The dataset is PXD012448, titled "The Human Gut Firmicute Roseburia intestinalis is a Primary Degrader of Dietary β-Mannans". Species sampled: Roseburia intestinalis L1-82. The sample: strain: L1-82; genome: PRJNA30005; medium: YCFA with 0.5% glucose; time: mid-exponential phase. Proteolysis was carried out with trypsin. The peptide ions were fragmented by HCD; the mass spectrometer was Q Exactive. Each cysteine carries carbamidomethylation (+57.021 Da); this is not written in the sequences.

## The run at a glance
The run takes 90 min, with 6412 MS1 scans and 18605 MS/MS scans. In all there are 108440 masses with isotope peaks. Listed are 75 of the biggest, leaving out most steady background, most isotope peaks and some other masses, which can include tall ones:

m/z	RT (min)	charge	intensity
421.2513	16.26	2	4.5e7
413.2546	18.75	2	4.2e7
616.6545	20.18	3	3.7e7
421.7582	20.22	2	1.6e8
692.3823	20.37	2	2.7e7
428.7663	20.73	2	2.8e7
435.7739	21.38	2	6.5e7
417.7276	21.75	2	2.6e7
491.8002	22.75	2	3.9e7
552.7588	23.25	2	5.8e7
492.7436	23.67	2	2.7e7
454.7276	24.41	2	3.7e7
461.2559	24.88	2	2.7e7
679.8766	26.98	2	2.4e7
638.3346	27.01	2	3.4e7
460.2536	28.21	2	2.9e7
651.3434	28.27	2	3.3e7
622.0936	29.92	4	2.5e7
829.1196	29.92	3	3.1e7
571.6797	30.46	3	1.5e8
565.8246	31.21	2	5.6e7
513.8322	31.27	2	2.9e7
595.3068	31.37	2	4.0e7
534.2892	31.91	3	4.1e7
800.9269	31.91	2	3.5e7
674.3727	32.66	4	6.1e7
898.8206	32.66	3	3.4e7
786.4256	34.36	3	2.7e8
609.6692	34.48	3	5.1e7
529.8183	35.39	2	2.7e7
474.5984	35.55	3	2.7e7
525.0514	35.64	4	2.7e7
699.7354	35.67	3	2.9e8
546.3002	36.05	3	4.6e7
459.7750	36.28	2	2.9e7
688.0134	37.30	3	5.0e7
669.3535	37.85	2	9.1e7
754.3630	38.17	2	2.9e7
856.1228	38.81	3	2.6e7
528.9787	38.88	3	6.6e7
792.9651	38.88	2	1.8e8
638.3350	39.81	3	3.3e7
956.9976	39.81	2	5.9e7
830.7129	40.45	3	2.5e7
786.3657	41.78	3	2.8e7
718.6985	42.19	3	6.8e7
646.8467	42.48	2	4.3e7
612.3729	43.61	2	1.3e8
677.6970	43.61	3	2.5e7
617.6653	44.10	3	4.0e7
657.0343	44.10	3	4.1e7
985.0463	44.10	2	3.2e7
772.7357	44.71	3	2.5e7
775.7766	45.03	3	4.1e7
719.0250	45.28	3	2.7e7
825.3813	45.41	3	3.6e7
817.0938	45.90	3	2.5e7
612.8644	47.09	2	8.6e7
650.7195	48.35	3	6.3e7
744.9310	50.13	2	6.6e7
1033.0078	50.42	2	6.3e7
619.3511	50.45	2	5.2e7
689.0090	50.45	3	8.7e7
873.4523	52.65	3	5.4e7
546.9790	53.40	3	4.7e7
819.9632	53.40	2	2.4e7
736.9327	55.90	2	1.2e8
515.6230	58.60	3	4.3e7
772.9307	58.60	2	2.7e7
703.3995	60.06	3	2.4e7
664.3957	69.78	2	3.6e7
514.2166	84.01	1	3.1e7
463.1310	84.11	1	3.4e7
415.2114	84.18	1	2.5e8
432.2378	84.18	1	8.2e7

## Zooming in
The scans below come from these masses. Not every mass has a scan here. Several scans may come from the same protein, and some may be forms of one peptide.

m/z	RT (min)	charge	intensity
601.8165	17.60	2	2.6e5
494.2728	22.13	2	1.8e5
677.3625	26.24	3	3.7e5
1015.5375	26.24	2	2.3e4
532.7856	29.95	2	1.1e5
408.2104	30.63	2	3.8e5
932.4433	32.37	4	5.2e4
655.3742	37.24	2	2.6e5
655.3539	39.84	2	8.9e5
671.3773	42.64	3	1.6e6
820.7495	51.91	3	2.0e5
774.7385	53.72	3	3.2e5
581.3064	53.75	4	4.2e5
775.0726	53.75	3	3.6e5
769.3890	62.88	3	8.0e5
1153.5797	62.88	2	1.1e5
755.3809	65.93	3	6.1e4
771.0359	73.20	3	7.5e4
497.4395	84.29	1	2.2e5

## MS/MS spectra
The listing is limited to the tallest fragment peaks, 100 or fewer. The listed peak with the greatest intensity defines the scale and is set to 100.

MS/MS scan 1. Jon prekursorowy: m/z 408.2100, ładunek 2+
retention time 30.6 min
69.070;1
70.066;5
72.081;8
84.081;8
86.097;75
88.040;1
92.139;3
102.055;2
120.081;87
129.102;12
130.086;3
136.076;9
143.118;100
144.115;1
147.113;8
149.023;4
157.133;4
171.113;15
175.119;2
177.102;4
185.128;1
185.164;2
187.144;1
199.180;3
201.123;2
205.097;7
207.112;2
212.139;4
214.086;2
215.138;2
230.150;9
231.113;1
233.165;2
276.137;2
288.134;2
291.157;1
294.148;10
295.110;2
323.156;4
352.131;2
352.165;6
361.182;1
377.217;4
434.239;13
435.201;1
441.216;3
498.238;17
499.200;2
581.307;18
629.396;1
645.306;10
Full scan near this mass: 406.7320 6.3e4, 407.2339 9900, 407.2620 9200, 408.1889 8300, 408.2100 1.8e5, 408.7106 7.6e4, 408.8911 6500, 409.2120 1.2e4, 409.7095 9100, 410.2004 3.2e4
Shortlist:
- GLFGFM[+15.9949]K: 99%
Source protein: Heavy metal-associated domain protein (RIL182_02348, C7GFK5)
Ions assigned: 84.081 = Imm-K-NH3; 86.097 = Imm-L/I; 120.081 = Imm-F; 129.102 = y1-H2O; 130.086 = y1-NH3; 143.118 = a2; 147.113 = y1; 171.113 = b2; 177.102 = int FG-CO; 205.097 = int FG; 230.150 = y2-CH4SO; 276.137 = y2-H2O; 291.157 = y5-CH4SO++; 294.148 = y2; 295.110 = int FM[+15.9949]; 323.156 = y5++; 352.131 = int GFM[+15.9949]; 352.165 = int FGF; 377.217 = y3-CH4SO; 434.239 = y4-CH4SO; 441.216 = y3; 498.238 = y4; 499.200 = int FGFM[+15.9949]; 581.307 = y5-CH4SO; 645.306 = y5

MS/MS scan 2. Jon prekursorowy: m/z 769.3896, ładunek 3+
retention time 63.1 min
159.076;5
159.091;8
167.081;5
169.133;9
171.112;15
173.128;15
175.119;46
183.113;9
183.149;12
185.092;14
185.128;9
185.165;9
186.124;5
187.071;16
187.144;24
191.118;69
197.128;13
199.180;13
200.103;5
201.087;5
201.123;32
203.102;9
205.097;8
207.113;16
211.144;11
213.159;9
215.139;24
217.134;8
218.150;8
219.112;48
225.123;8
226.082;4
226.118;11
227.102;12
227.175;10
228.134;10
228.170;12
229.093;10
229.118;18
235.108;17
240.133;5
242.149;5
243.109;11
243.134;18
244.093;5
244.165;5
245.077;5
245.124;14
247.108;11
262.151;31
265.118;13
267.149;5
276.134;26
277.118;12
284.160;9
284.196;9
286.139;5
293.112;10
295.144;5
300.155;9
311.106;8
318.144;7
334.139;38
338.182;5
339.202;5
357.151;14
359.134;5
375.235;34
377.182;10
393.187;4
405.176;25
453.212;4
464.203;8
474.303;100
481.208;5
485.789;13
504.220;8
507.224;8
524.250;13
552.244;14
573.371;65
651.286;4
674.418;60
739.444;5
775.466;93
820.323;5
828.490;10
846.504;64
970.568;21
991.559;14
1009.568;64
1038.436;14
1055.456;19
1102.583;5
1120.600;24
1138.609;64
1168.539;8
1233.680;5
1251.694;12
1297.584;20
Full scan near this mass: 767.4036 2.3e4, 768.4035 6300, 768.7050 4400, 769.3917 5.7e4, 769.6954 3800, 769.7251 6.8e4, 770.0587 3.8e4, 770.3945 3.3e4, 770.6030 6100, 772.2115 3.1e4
Shortlist:
- AFGEFFNNQIEYATTVVLSR: 99%
Source protein: Zinc-binding GTPase YeiR (yeiR_2, A0AAQ2UBZ6)
Ions assigned: 159.076 = int GE-CO; 173.128 = int TV-CO; 175.119 = y1; 183.113 = int TV-H2O; 185.092 = int TT-H2O; 185.165 = int VL-CO; 187.071 = int GE; 191.118 = a2; 201.123 = int TV; 203.102 = int TT; 205.097 = int FG; 207.113 = int YA-CO; 213.159 = int VL; 215.139 = int IE-CO; 219.112 = b2; 225.123 = int IE-H2O; 229.093 = int NN; 235.108 = int YA; 242.149 = int QI; 243.109 = int NQ; 243.134 = int IE; 245.124 = y2-NH3; 262.151 = y2; 265.118 = int EY-CO; 267.149 = int FF-CO; 276.134 = b3; 277.118 = int EF; 293.112 = int EY; 295.144 = int FF; 334.139 = int FGE; 357.151 = int NNQ; 375.235 = y3; 377.182 = a4; 405.176 = b4; 474.303 = y4; 481.208 = int FGEF; 504.220 = int FNNQ; 524.250 = a5; 552.244 = b5; 573.371 = y5; 674.418 = y6; 775.466 = y7; 828.490 = y8-H2O; 846.504 = y8; 991.559 = y9-H2O; 1009.568 = y9; 1038.436 = b9-NH3; 1055.456 = b9; 1120.600 = y10-H2O; 1138.609 = y10; 1168.539 = b10; 1233.680 = y11-H2O; 1251.694 = y11; 1297.584 = b11

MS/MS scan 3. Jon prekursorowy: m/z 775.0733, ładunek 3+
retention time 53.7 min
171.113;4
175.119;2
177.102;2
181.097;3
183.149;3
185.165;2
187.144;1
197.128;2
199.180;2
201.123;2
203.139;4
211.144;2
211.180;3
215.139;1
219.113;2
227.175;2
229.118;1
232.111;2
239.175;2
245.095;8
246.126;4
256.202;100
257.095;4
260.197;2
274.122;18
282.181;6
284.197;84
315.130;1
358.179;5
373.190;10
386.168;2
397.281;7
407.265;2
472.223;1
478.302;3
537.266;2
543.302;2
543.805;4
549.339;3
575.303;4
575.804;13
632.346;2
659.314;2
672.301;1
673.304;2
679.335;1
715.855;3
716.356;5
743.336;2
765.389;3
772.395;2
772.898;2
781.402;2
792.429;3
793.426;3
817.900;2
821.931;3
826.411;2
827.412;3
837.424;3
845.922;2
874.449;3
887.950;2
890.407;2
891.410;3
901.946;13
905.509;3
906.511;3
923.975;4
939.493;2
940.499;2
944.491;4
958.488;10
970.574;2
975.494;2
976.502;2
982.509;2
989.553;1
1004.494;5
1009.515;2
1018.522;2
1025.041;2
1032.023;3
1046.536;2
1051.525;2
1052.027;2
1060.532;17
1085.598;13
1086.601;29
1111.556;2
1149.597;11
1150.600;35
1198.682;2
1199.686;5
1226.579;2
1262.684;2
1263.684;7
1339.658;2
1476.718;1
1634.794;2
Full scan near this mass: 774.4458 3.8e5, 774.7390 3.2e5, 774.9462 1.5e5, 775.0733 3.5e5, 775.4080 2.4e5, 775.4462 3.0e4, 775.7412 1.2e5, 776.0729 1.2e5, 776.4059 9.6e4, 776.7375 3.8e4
Shortlist:
- LCVIGTHIDEHRLEELFGIA isolated at M+1: 99%
Source protein: Zinc-binding GTPase YeiR (yeiR_2, A0AAQ2UBZ6)
Ions assigned: 203.139 = y2; 246.126 = a2; 274.122 = b2; 373.190 = b3; 716.356 = b12++; 772.898 = b13++; 781.402 = b7; 837.424 = b14++; 901.946 = b15++; 958.488 = b16++; 1009.515 = b9; 1025.041 = y18++; 1032.023 = b17++; 1051.525 = b18-H2O++; 1052.027 = b18-NH3++; 1060.532 = b18++

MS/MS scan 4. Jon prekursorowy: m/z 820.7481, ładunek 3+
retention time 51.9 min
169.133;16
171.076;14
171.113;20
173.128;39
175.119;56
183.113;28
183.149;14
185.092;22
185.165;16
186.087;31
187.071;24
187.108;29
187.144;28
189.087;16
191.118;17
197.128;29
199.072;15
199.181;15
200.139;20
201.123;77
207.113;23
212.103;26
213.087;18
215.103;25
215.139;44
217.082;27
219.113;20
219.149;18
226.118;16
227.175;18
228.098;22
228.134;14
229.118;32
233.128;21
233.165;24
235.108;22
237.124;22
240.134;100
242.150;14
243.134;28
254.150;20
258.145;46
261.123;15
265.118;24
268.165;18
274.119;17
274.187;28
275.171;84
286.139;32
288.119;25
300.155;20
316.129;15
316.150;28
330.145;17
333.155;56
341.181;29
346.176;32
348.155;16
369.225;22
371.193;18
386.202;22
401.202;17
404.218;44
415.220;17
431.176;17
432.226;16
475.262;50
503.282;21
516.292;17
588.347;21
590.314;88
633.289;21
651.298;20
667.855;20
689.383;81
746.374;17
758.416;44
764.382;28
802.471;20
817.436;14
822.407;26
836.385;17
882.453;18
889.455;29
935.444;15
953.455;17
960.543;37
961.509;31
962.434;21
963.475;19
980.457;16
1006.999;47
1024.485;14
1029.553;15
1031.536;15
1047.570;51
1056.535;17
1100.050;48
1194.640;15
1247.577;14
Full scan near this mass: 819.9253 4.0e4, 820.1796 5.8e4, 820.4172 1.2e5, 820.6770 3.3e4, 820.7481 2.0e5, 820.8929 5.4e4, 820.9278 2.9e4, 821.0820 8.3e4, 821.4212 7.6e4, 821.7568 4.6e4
Shortlist:
- VTYTGELSEVDAFSGTIVSVEKQ isolated at M+1: 99%
Source protein: DUF1344 domain-containing protein (RIL182_03191, C7G741)
Ions assigned: 173.128 = a2; 183.113 = b2-H2O; 201.123 = b2; 258.145 = y2-NH3; 275.171 = y2; 286.139 = int VDA; 288.119 = int TGE; 300.155 = int GEL; 316.150 = int SEV; 346.176 = b3-H2O; 386.202 = y3-H2O; 401.202 = int TGEL; 404.218 = y3; 415.220 = int VSVE; 431.176 = int SEVD; 503.282 = y4; 590.314 = y5; 633.289 = b6-H2O; 651.298 = b6; 689.383 = y6; 746.374 = b7-H2O; 764.382 = b7; 802.471 = y7; 960.543 = y9; 980.457 = b9; 1029.553 = y10-H2O; 1047.570 = y10; 1194.640 = y11; 1247.577 = b12-H2O

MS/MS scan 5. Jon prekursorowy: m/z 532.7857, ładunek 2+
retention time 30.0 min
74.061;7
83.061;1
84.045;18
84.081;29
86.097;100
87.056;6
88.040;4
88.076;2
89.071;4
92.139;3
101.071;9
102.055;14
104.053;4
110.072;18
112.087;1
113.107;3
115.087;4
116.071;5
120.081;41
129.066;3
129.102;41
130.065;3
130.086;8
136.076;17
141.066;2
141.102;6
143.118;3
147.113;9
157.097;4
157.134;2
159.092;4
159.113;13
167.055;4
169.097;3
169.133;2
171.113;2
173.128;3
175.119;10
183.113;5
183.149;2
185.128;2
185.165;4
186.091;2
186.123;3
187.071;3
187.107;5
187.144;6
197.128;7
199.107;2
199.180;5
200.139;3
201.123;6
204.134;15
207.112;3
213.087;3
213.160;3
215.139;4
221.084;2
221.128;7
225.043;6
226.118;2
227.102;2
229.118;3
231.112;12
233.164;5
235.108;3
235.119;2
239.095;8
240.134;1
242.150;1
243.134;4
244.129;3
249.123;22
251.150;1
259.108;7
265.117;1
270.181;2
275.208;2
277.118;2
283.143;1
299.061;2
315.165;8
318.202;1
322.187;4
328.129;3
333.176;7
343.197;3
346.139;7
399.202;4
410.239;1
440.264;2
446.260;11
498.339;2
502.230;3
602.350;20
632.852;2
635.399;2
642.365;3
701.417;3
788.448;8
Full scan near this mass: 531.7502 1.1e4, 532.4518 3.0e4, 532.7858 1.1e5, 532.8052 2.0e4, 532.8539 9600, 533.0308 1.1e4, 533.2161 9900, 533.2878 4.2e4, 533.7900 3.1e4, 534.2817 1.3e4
Shortlist:
- EFSVGVIEGK: 99%
Source protein: D-alanine--D-alanine ligase (ddl, C7G8P6)
Ions assigned: 84.045 = Imm-E-H2O; 84.081 = Imm-K-NH3; 86.097 = Imm-L/I; 102.055 = a1; 120.081 = Imm-F; 129.102 = y1-H2O; 130.086 = y1-NH3; 147.113 = y1; 157.097 = int VG; 185.165 = int VI-CO; 186.123 = y2-H2O; 187.071 = int EG; 187.107 = y2-NH3; 204.134 = y2; 207.112 = int FS-CO; 213.160 = int VI; 215.139 = int IE-CO; 226.118 = int SVG-H2O; 235.108 = int FS; 243.134 = int IE; 244.129 = int SVG; 249.123 = a2; 259.108 = b2-H2O; 270.181 = int GVI; 277.118 = b2; 315.165 = y3-H2O; 333.176 = y3; 343.197 = int SVGV; 346.139 = b3-H2O; 446.260 = y4; 502.230 = b5-H2O; 602.350 = y6; 701.417 = y7; 788.448 = y8

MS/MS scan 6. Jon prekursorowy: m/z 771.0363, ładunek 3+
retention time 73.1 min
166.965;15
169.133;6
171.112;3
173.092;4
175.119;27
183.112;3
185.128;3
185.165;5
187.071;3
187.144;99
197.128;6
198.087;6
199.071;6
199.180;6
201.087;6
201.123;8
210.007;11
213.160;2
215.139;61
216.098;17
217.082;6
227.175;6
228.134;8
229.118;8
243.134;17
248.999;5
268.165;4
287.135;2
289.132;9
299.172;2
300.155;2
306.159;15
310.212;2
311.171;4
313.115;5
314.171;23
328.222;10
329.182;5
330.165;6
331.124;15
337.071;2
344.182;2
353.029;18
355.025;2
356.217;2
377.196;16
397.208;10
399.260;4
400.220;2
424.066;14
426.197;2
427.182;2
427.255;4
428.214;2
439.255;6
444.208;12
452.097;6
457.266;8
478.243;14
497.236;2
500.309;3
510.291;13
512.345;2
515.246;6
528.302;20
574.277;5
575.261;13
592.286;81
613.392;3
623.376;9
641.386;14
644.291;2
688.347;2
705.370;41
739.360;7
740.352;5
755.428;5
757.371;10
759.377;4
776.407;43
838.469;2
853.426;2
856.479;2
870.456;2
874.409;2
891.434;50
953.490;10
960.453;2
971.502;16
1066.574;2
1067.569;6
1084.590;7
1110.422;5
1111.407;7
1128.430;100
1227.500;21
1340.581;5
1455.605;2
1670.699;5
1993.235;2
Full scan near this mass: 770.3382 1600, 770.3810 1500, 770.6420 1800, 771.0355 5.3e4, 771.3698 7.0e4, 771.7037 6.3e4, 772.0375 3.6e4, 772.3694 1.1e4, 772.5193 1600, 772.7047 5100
Shortlist: no peptide assigned

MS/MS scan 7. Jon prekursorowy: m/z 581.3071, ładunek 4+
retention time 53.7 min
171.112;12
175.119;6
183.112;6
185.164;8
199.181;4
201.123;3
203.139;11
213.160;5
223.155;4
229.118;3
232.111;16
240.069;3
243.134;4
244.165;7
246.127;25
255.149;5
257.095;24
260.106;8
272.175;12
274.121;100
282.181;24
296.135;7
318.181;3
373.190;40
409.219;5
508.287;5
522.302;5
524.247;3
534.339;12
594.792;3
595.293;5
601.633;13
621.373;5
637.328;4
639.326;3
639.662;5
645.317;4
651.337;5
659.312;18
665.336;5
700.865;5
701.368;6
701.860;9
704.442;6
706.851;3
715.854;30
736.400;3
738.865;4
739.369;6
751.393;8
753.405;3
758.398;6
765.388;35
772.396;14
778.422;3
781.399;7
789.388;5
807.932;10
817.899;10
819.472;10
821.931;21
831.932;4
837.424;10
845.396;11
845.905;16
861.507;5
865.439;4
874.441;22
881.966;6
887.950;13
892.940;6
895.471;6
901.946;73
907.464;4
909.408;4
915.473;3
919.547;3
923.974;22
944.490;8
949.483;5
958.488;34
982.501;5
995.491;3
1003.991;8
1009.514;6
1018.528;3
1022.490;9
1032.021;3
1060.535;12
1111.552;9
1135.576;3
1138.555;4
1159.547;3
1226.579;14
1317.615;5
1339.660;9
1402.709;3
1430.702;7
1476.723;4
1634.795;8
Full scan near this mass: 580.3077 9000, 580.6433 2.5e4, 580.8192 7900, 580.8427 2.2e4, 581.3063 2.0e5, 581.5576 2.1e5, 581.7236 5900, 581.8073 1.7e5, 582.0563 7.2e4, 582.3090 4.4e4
Shortlist:
- LCVIGTHIDEHRLEELFGIA: 95%
Source protein: Zinc-binding GTPase YeiR (yeiR_2, A0AAQ2UBZ6)
Ions assigned: 203.139 = y2; 246.127 = a2; 274.121 = b2; 296.135 = int GTH; 318.181 = int LFG; 373.190 = b3; 409.219 = int IGTH; 601.633 = b15+++; 639.326 = b16+++; 639.662 = b16+++ 13C; 753.405 = a7; 781.399 = b7; 837.424 = b14++; 892.940 = b15-H2O++; 901.946 = b15++; 949.483 = b16-H2O++; 958.488 = b16++; 1009.514 = b9; 1032.021 = b17++; 1060.535 = b18++; 1138.555 = b10

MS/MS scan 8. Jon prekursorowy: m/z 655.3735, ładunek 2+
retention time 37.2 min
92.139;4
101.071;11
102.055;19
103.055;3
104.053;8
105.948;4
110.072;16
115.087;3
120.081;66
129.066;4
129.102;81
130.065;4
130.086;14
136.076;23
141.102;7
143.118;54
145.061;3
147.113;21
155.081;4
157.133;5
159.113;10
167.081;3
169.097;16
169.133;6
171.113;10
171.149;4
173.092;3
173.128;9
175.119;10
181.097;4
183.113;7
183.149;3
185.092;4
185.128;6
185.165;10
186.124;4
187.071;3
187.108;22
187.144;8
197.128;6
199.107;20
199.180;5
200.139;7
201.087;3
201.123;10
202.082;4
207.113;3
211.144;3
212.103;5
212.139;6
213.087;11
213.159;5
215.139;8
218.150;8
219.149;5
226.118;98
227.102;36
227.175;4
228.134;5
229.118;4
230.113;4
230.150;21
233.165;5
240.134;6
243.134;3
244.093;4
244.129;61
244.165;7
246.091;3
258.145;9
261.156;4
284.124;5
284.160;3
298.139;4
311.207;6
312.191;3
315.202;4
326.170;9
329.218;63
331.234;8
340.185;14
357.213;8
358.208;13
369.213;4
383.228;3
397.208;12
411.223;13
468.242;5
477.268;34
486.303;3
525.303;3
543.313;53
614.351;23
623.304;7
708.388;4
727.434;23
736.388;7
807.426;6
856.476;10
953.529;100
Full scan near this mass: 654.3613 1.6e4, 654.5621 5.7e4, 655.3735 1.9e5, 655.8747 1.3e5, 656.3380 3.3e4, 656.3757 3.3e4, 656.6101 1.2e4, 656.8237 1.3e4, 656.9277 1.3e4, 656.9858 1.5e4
Shortlist:
- VSGIPEIAPDLAK: 99%
Source protein: D-alanine--D-alanine ligase (ddl, C7G8P6)
Ions assigned: 102.055 = Imm-E; 129.102 = y1-H2O; 130.086 = y1-NH3; 147.113 = y1; 159.113 = a2; 169.097 = b2-H2O; 187.108 = b2; 200.139 = y2-H2O; 201.123 = y2-NH3; 218.150 = y2; 226.118 = b3-H2O; 240.134 = int SGI-H2O; 244.129 = b3; 258.145 = int SGI; 284.124 = int APD; 326.170 = int PDL; 329.218 = a4; 331.234 = y3; 340.185 = int IPE; 357.213 = b4; 397.208 = int GIPE; 411.223 = int PEIA; 477.268 = y9++; 525.303 = y5-H2O; 543.313 = y5; 614.351 = y6; 623.304 = int PEIAPD; 727.434 = y7; 856.476 = y8; 953.529 = y9

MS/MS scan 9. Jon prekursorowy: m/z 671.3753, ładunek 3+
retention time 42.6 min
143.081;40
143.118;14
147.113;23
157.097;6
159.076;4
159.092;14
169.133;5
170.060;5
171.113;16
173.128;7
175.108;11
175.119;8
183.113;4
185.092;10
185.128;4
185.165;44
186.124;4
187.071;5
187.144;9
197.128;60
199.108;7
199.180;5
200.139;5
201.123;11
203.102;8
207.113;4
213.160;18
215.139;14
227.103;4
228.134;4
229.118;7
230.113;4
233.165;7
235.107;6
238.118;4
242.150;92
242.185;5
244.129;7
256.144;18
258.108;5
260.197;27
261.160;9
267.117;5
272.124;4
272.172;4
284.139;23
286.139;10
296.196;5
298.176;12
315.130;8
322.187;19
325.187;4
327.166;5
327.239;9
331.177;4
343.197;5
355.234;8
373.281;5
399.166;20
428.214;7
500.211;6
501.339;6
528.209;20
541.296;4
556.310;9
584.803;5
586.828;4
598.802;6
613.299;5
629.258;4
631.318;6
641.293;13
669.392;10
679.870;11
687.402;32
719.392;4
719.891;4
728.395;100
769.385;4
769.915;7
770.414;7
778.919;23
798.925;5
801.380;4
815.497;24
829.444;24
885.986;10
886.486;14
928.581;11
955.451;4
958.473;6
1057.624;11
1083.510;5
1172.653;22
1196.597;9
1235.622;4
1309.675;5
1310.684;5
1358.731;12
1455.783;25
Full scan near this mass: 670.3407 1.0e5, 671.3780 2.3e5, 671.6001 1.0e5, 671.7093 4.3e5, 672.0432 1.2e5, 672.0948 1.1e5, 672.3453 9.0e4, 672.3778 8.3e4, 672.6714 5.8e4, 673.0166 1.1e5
Shortlist:
- AAVITTPWDEIKGEQILK: 99%
Source protein: Zinc-binding GTPase YeiR (yeiR_2, A0AAQ2UBZ6)
Ions assigned: 143.081 = b2; 143.118 = int AV-CO; 147.113 = y1; 159.076 = int GE-CO; 159.092 = Imm-W; 171.113 = int AV; 175.108 = int TT-CO; 185.092 = int TT-H2O; 185.165 = int VI-CO; 186.124 = int KG; 187.071 = int GE; 187.144 = y3++; 197.128 = int IT-H2O; 199.108 = int TP; 203.102 = int TT; 213.160 = int VI; 215.139 = int IT; 230.113 = int EQ-CO; 242.150 = b3; 242.185 = y2-H2O; 256.144 = int PW-CO; 258.108 = int EQ; 260.197 = y2; 284.139 = int PW; 315.130 = int GEQ; 327.239 = a4; 355.234 = b4; 373.281 = y3; 399.166 = int PWD; 428.214 = int GEQI; 500.211 = int TPWD; 501.339 = y4; 528.209 = int PWDE; 586.828 = y10++; 641.293 = int PWDEI; 669.392 = y6-H2O; 679.870 = y11++; 687.402 = y6; 719.392 = y12-H2O++; 719.891 = y12-H2O++ 13C; 728.395 = y12++; 769.385 = int PWDEIK; 769.915 = y13-H2O++; 770.414 = y13-H2O++ 13C; 778.919 = y13++; 815.497 = y7; 829.444 = y14++; 885.986 = y15++; 886.486 = y15++ 13C; 928.581 = y8; 1057.624 = y9; 1172.653 = y10; 1358.731 = y11; 1455.783 = y12

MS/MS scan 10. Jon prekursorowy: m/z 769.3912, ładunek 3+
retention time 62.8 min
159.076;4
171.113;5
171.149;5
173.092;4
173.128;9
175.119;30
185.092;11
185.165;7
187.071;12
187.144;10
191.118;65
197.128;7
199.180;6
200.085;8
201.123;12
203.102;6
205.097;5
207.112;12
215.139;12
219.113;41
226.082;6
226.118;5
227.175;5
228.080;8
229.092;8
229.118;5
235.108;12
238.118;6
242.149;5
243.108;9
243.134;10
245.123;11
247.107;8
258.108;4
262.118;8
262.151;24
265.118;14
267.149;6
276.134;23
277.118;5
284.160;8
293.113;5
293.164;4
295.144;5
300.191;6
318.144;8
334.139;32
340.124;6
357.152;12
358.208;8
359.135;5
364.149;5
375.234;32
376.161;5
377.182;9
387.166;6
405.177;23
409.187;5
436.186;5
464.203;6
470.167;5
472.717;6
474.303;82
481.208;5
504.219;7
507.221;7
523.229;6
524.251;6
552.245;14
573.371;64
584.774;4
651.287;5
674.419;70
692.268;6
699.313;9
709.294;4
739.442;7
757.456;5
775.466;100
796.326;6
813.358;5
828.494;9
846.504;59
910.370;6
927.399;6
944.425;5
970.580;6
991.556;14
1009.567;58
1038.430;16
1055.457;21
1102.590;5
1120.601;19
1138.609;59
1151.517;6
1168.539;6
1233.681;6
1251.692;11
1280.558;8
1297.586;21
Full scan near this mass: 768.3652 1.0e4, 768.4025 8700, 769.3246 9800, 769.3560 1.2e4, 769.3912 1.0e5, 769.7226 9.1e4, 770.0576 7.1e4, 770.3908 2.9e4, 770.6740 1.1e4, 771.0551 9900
The same precursor as scan 2 and at about the same time. Recurring here: scan 2's y4, y5, y6, y7, y8, y9, y10 and y11.
Shortlist:
- AFGEFFNNQIEYATTVVLSR: 99%
Source protein: Zinc-binding GTPase YeiR (yeiR_2, A0AAQ2UBZ6)
Ions assigned: 159.076 = int GE-CO; 173.092 = int AT; 173.128 = int TV-CO; 175.119 = y1; 185.092 = int TT-H2O; 187.071 = int GE; 191.118 = a2; 201.123 = int TV; 203.102 = int TT; 205.097 = int FG; 207.112 = int YA-CO; 215.139 = int IE-CO; 219.113 = b2; 229.092 = int NN; 235.108 = int YA; 242.149 = int QI; 243.108 = int NQ; 243.134 = int IE; 245.123 = y2-NH3; 262.118 = int FN; 262.151 = y2; 265.118 = int EY-CO; 267.149 = int FF-CO; 276.134 = b3; 277.118 = int EF; 293.113 = int EY; 295.144 = int FF; 300.191 = int TVV; 334.139 = int FGE; 357.152 = int NNQ; 358.208 = y3-NH3; 364.149 = int EYA; 375.234 = y3; 376.161 = int FNN; 377.182 = a4; 387.166 = b4-H2O; 405.177 = b4; 409.187 = int FFN; 474.303 = y4; 481.208 = int FGEF; 504.219 = int FNNQ; 523.229 = int FFNN; 524.251 = a5; 552.245 = b5; 573.371 = y5; 674.419 = y6; 699.313 = b6; 757.456 = y7-H2O; 775.466 = y7; 796.326 = b7-NH3; 813.358 = b7; 828.494 = y8-H2O; 846.504 = y8; 910.370 = b8-NH3; 927.399 = b8; 991.556 = y9-H2O; 1009.567 = y9; 1038.430 = b9-NH3; 1055.457 = b9; 1120.601 = y10-H2O; 1138.609 = y10; 1151.517 = b10-NH3; 1168.539 = b10; 1233.681 = y11-H2O; 1251.692 = y11; 1280.558 = b11-NH3; 1297.586 = b11

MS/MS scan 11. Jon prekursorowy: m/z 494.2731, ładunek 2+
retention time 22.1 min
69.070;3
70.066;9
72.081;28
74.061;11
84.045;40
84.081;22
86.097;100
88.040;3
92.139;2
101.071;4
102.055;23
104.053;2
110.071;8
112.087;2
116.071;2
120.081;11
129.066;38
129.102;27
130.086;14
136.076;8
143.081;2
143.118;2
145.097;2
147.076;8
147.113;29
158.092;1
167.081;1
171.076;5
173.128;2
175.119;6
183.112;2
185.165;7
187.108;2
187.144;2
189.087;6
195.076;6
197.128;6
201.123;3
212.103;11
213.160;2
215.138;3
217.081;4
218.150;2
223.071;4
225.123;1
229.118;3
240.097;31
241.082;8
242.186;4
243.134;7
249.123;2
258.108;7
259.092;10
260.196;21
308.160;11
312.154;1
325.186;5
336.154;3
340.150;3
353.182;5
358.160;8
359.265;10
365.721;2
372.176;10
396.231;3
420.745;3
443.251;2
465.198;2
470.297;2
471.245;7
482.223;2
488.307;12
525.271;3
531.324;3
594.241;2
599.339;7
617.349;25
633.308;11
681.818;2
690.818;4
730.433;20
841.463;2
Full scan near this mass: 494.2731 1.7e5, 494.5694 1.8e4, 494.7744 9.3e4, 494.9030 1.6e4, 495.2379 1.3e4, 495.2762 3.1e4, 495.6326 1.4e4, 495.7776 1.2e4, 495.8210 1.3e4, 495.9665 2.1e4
Shortlist:
- EQIEEVLK: 99%
Source protein: Zinc-binding GTPase YeiR (yeiR_2, A0AAQ2UBZ6)
Ions assigned: 72.081 = Imm-V; 84.045 = Imm-E-H2O; 84.081 = Imm-K-NH3; 86.097 = Imm-L/I; 101.071 = Imm-Q; 102.055 = a1; 129.102 = y1-H2O; 130.086 = y1-NH3; 147.113 = y1; 185.165 = int VL-CO; 201.123 = int EV-CO; 213.160 = int VL; 215.138 = int IE-CO; 225.123 = int IE-H2O; 229.118 = int EV; 240.097 = b2-H2O; 241.082 = b2-NH3; 242.186 = y2-H2O; 243.134 = int IE; 258.108 = b2; 259.092 = int EE; 260.196 = y2; 340.150 = int EEV-H2O; 353.182 = b3-H2O; 358.160 = int EEV; 359.265 = y3; 365.721 = y6++; 372.176 = int IEE; 420.745 = y7-H2O++; 470.297 = y4-H2O; 471.245 = int IEEV; 482.223 = b4-H2O; 488.307 = y4; 599.339 = y5-H2O; 617.349 = y5; 730.433 = y6; 841.463 = y7-NH3

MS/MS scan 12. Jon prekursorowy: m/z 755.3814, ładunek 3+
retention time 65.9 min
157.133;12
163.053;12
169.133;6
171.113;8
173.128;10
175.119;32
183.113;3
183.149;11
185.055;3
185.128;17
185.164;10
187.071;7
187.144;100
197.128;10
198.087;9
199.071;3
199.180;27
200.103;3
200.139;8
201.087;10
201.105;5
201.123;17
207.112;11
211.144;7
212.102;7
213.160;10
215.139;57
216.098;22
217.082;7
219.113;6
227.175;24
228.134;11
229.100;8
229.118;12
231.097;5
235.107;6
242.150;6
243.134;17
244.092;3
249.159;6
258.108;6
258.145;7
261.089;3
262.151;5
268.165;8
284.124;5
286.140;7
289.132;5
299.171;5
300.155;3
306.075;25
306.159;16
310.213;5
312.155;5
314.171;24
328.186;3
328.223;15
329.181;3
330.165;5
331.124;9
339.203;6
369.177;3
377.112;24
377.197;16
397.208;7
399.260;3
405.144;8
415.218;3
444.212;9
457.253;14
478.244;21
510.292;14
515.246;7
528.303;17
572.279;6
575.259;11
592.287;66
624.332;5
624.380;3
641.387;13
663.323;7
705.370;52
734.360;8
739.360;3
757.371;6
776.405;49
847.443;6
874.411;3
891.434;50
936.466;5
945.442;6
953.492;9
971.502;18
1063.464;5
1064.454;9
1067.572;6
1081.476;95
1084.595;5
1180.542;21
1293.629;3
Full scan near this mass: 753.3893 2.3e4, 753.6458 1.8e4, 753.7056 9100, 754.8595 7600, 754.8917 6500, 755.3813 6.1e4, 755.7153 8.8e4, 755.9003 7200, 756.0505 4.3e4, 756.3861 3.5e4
Shortlist: no confident match

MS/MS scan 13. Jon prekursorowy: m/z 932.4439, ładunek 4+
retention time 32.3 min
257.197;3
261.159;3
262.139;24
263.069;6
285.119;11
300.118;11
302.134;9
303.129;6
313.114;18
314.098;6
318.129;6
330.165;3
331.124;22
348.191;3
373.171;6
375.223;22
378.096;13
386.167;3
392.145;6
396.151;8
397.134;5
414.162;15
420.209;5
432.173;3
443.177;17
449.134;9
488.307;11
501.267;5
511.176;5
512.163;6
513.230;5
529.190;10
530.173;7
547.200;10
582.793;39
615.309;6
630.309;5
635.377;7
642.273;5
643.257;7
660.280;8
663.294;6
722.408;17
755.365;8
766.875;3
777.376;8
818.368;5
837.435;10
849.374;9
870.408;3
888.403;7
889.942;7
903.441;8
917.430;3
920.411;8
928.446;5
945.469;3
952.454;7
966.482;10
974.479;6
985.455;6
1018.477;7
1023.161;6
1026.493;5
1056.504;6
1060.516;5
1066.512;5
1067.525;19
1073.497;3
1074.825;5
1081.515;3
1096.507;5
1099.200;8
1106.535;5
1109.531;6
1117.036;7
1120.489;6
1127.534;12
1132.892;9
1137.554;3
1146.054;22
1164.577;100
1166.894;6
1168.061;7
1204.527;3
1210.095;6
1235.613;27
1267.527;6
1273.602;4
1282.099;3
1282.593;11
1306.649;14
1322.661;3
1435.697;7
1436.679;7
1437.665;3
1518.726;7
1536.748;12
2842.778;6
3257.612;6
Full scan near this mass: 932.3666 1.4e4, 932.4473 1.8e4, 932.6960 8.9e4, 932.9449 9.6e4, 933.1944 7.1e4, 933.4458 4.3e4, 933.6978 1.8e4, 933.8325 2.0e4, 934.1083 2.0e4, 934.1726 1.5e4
Shortlist: no confident match

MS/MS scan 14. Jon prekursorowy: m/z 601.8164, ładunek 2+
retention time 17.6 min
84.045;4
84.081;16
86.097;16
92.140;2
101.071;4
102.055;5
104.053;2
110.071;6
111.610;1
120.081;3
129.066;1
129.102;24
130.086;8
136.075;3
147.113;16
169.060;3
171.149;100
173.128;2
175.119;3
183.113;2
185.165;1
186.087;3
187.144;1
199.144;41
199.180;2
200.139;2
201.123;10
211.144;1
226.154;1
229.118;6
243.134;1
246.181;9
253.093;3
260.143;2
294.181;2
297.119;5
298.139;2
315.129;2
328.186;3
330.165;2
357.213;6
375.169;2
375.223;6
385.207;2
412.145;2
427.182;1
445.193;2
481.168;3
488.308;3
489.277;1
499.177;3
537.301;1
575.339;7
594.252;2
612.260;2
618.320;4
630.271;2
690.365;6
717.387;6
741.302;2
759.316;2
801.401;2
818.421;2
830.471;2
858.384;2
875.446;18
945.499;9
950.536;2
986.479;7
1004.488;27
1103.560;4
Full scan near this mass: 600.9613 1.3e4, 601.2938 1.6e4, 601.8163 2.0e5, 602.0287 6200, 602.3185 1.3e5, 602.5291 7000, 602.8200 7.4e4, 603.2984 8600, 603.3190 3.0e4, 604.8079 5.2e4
Shortlist:
- VVEGQDSLEVK: 99%
Source protein: Zinc-binding GTPase YeiR (yeiR_2, A0AAQ2UBZ6)
Ions assigned: 84.045 = Imm-E-H2O; 84.081 = Imm-K-NH3; 86.097 = Imm-L/I; 101.071 = Imm-Q; 102.055 = Imm-E; 129.102 = y1-H2O; 130.086 = y1-NH3; 147.113 = y1; 171.149 = a2; 173.128 = int SL-CO; 183.113 = int SL-H2O; 186.087 = int GQ; 199.144 = b2; 201.123 = int SL; 229.118 = int VE; 243.134 = int LE; 246.181 = y2; 297.119 = int EGQ-H2O; 315.129 = int EGQ; 328.186 = b3; 330.165 = int SLE; 357.213 = y3-H2O; 375.223 = y3; 385.207 = b4; 445.193 = int DSLE; 488.308 = y4; 575.339 = y5; 690.365 = y6; 801.401 = y7-NH3; 818.421 = y7; 875.446 = y8; 986.479 = y9-H2O; 1004.488 = y9; 1103.560 = y10

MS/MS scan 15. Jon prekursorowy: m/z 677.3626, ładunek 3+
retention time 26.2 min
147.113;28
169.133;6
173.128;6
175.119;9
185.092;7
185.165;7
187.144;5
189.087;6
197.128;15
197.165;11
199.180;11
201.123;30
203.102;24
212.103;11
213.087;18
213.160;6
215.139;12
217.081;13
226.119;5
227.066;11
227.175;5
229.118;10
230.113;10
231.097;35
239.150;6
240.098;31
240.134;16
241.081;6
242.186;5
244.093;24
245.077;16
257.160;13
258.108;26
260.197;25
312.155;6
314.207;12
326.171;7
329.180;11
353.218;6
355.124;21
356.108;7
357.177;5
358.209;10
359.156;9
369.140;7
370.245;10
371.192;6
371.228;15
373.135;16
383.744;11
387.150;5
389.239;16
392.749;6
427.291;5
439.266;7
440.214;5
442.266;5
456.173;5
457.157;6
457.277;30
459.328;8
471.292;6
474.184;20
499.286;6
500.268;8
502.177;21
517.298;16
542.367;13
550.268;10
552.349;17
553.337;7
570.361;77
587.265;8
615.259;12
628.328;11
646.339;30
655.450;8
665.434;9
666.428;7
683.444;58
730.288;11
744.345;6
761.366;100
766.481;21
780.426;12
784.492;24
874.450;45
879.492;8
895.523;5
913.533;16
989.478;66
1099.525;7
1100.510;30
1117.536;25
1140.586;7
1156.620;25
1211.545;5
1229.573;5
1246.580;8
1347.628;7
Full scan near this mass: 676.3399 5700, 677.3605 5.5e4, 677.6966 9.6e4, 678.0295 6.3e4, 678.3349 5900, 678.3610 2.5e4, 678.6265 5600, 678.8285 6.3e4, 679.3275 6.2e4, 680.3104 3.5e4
Shortlist:
- KQTVIITEQDIDEQELK: 99%
Source protein: Heavy metal-associated domain protein (RIL182_02348, C7GFK5)
Ions assigned: 147.113 = y1; 173.128 = int TV-CO; 185.165 = int VI-CO; 187.144 = int IT-CO; 197.128 = int IT-H2O; 199.180 = int II-CO; 201.123 = int TV; 203.102 = int TE-CO; 212.103 = int QT-H2O; 213.087 = int TE-H2O; 213.160 = int VI; 215.139 = int IT; 217.081 = int DE-CO; 227.066 = int DE-H2O; 227.175 = int II; 229.118 = int DI; 230.113 = int QT; 231.097 = int TE; 239.150 = b2-H2O; 240.098 = int EQ-H2O; 240.134 = b2-NH3; 242.186 = y2-H2O; 244.093 = int QD; 245.077 = int DE; 257.160 = b2; 258.108 = int EQ; 260.197 = y2; 314.207 = int TVI; 329.180 = int QTV; 355.124 = int EQD-H2O; 357.177 = int QDI; 358.209 = b3; 359.156 = int TEQ; 369.140 = int EQE-H2O; 371.192 = int QEL; 371.228 = y3-H2O; 373.135 = int EQD; 383.744 = b7-H2O++; 387.150 = int EQE; 389.239 = y3; 392.749 = b7++; 427.291 = int TVII; 439.266 = b4-H2O; 442.266 = int QTVI; 457.277 = b4; 474.184 = int TEQD; 499.286 = y4-H2O; 500.268 = y4-NH3; 502.177 = int DEQE; 517.298 = y4; 542.367 = a5; 550.268 = y9-H2O++; 552.349 = b5-H2O; 553.337 = b5-NH3; 570.361 = b5; 628.328 = y5-H2O; 646.339 = y5; 655.450 = a6; 665.434 = b6-H2O; 683.444 = b6; 744.345 = y6-NH3; 761.366 = y6; 766.481 = b7-H2O; 784.492 = b7; 874.450 = y7; 895.523 = b8-H2O; 913.533 = b8; 989.478 = y8; 1099.525 = y9-H2O; 1100.510 = y9-NH3; 1117.536 = y9; 1156.620 = b10; 1246.580 = y10; 1347.628 = y11

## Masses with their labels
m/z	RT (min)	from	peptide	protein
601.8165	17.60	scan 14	VVEGQDSLEVK	Zinc-binding GTPase YeiR (A0AAQ2UBZ6)
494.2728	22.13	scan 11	EQIEEVLK	Zinc-binding GTPase YeiR (A0AAQ2UBZ6)
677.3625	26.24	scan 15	KQTVIITEQDIDEQELK	Heavy metal-associated domain protein (C7GFK5)
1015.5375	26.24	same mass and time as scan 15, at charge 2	KQTVIITEQDIDEQELK	Heavy metal-associated domain protein (C7GFK5)
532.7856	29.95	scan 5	EFSVGVIEGK	ddl
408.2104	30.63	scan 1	GLFGFM[+15.9949]K	Heavy metal-associated domain protein (C7GFK5)
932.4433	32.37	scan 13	no label	-
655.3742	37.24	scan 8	VSGIPEIAPDLAK	ddl
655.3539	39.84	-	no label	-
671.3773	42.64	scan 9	AAVITTPWDEIKGEQILK	Zinc-binding GTPase YeiR (A0AAQ2UBZ6)
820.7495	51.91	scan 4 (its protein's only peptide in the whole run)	VTYTGELSEVDAFSGTIVSVEKQ isolated at M+1	DUF1344 domain-containing protein (C7G741) (rests on one peptide)
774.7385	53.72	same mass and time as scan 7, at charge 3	LCVIGTHIDEHRLEELFGIA	Zinc-binding GTPase YeiR (A0AAQ2UBZ6)
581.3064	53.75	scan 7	LCVIGTHIDEHRLEELFGIA	Zinc-binding GTPase YeiR (A0AAQ2UBZ6)
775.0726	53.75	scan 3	LCVIGTHIDEHRLEELFGIA isolated at M+1	Zinc-binding GTPase YeiR (A0AAQ2UBZ6)
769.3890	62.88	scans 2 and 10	AFGEFFNNQIEYATTVVLSR	Zinc-binding GTPase YeiR (A0AAQ2UBZ6)
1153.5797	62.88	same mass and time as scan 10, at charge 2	AFGEFFNNQIEYATTVVLSR	Zinc-binding GTPase YeiR (A0AAQ2UBZ6)
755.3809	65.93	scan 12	no label	-
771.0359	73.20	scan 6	no label	-
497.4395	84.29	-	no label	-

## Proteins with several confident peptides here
- Scans 1 and 15: 2 peptides of Heavy metal-associated domain protein (RIL182_02348, C7GFK5). These scans cover residues 40-56 and 78-84 of its 84 residues.
- Scans 2, 3, 7, 9, 10, 11 and 14: 5 peptides of Zinc-binding GTPase YeiR (yeiR_2, A0AAQ2UBZ6). These scans cover residues 134-153, 176-204, 314-321 and 369-388 of its 388 residues.
- Scans 5 and 8: 2 peptides of D-alanine--D-alanine ligase (ddl, C7G8P6). These scans cover residues 65-77 and 227-236 of its 351 residues.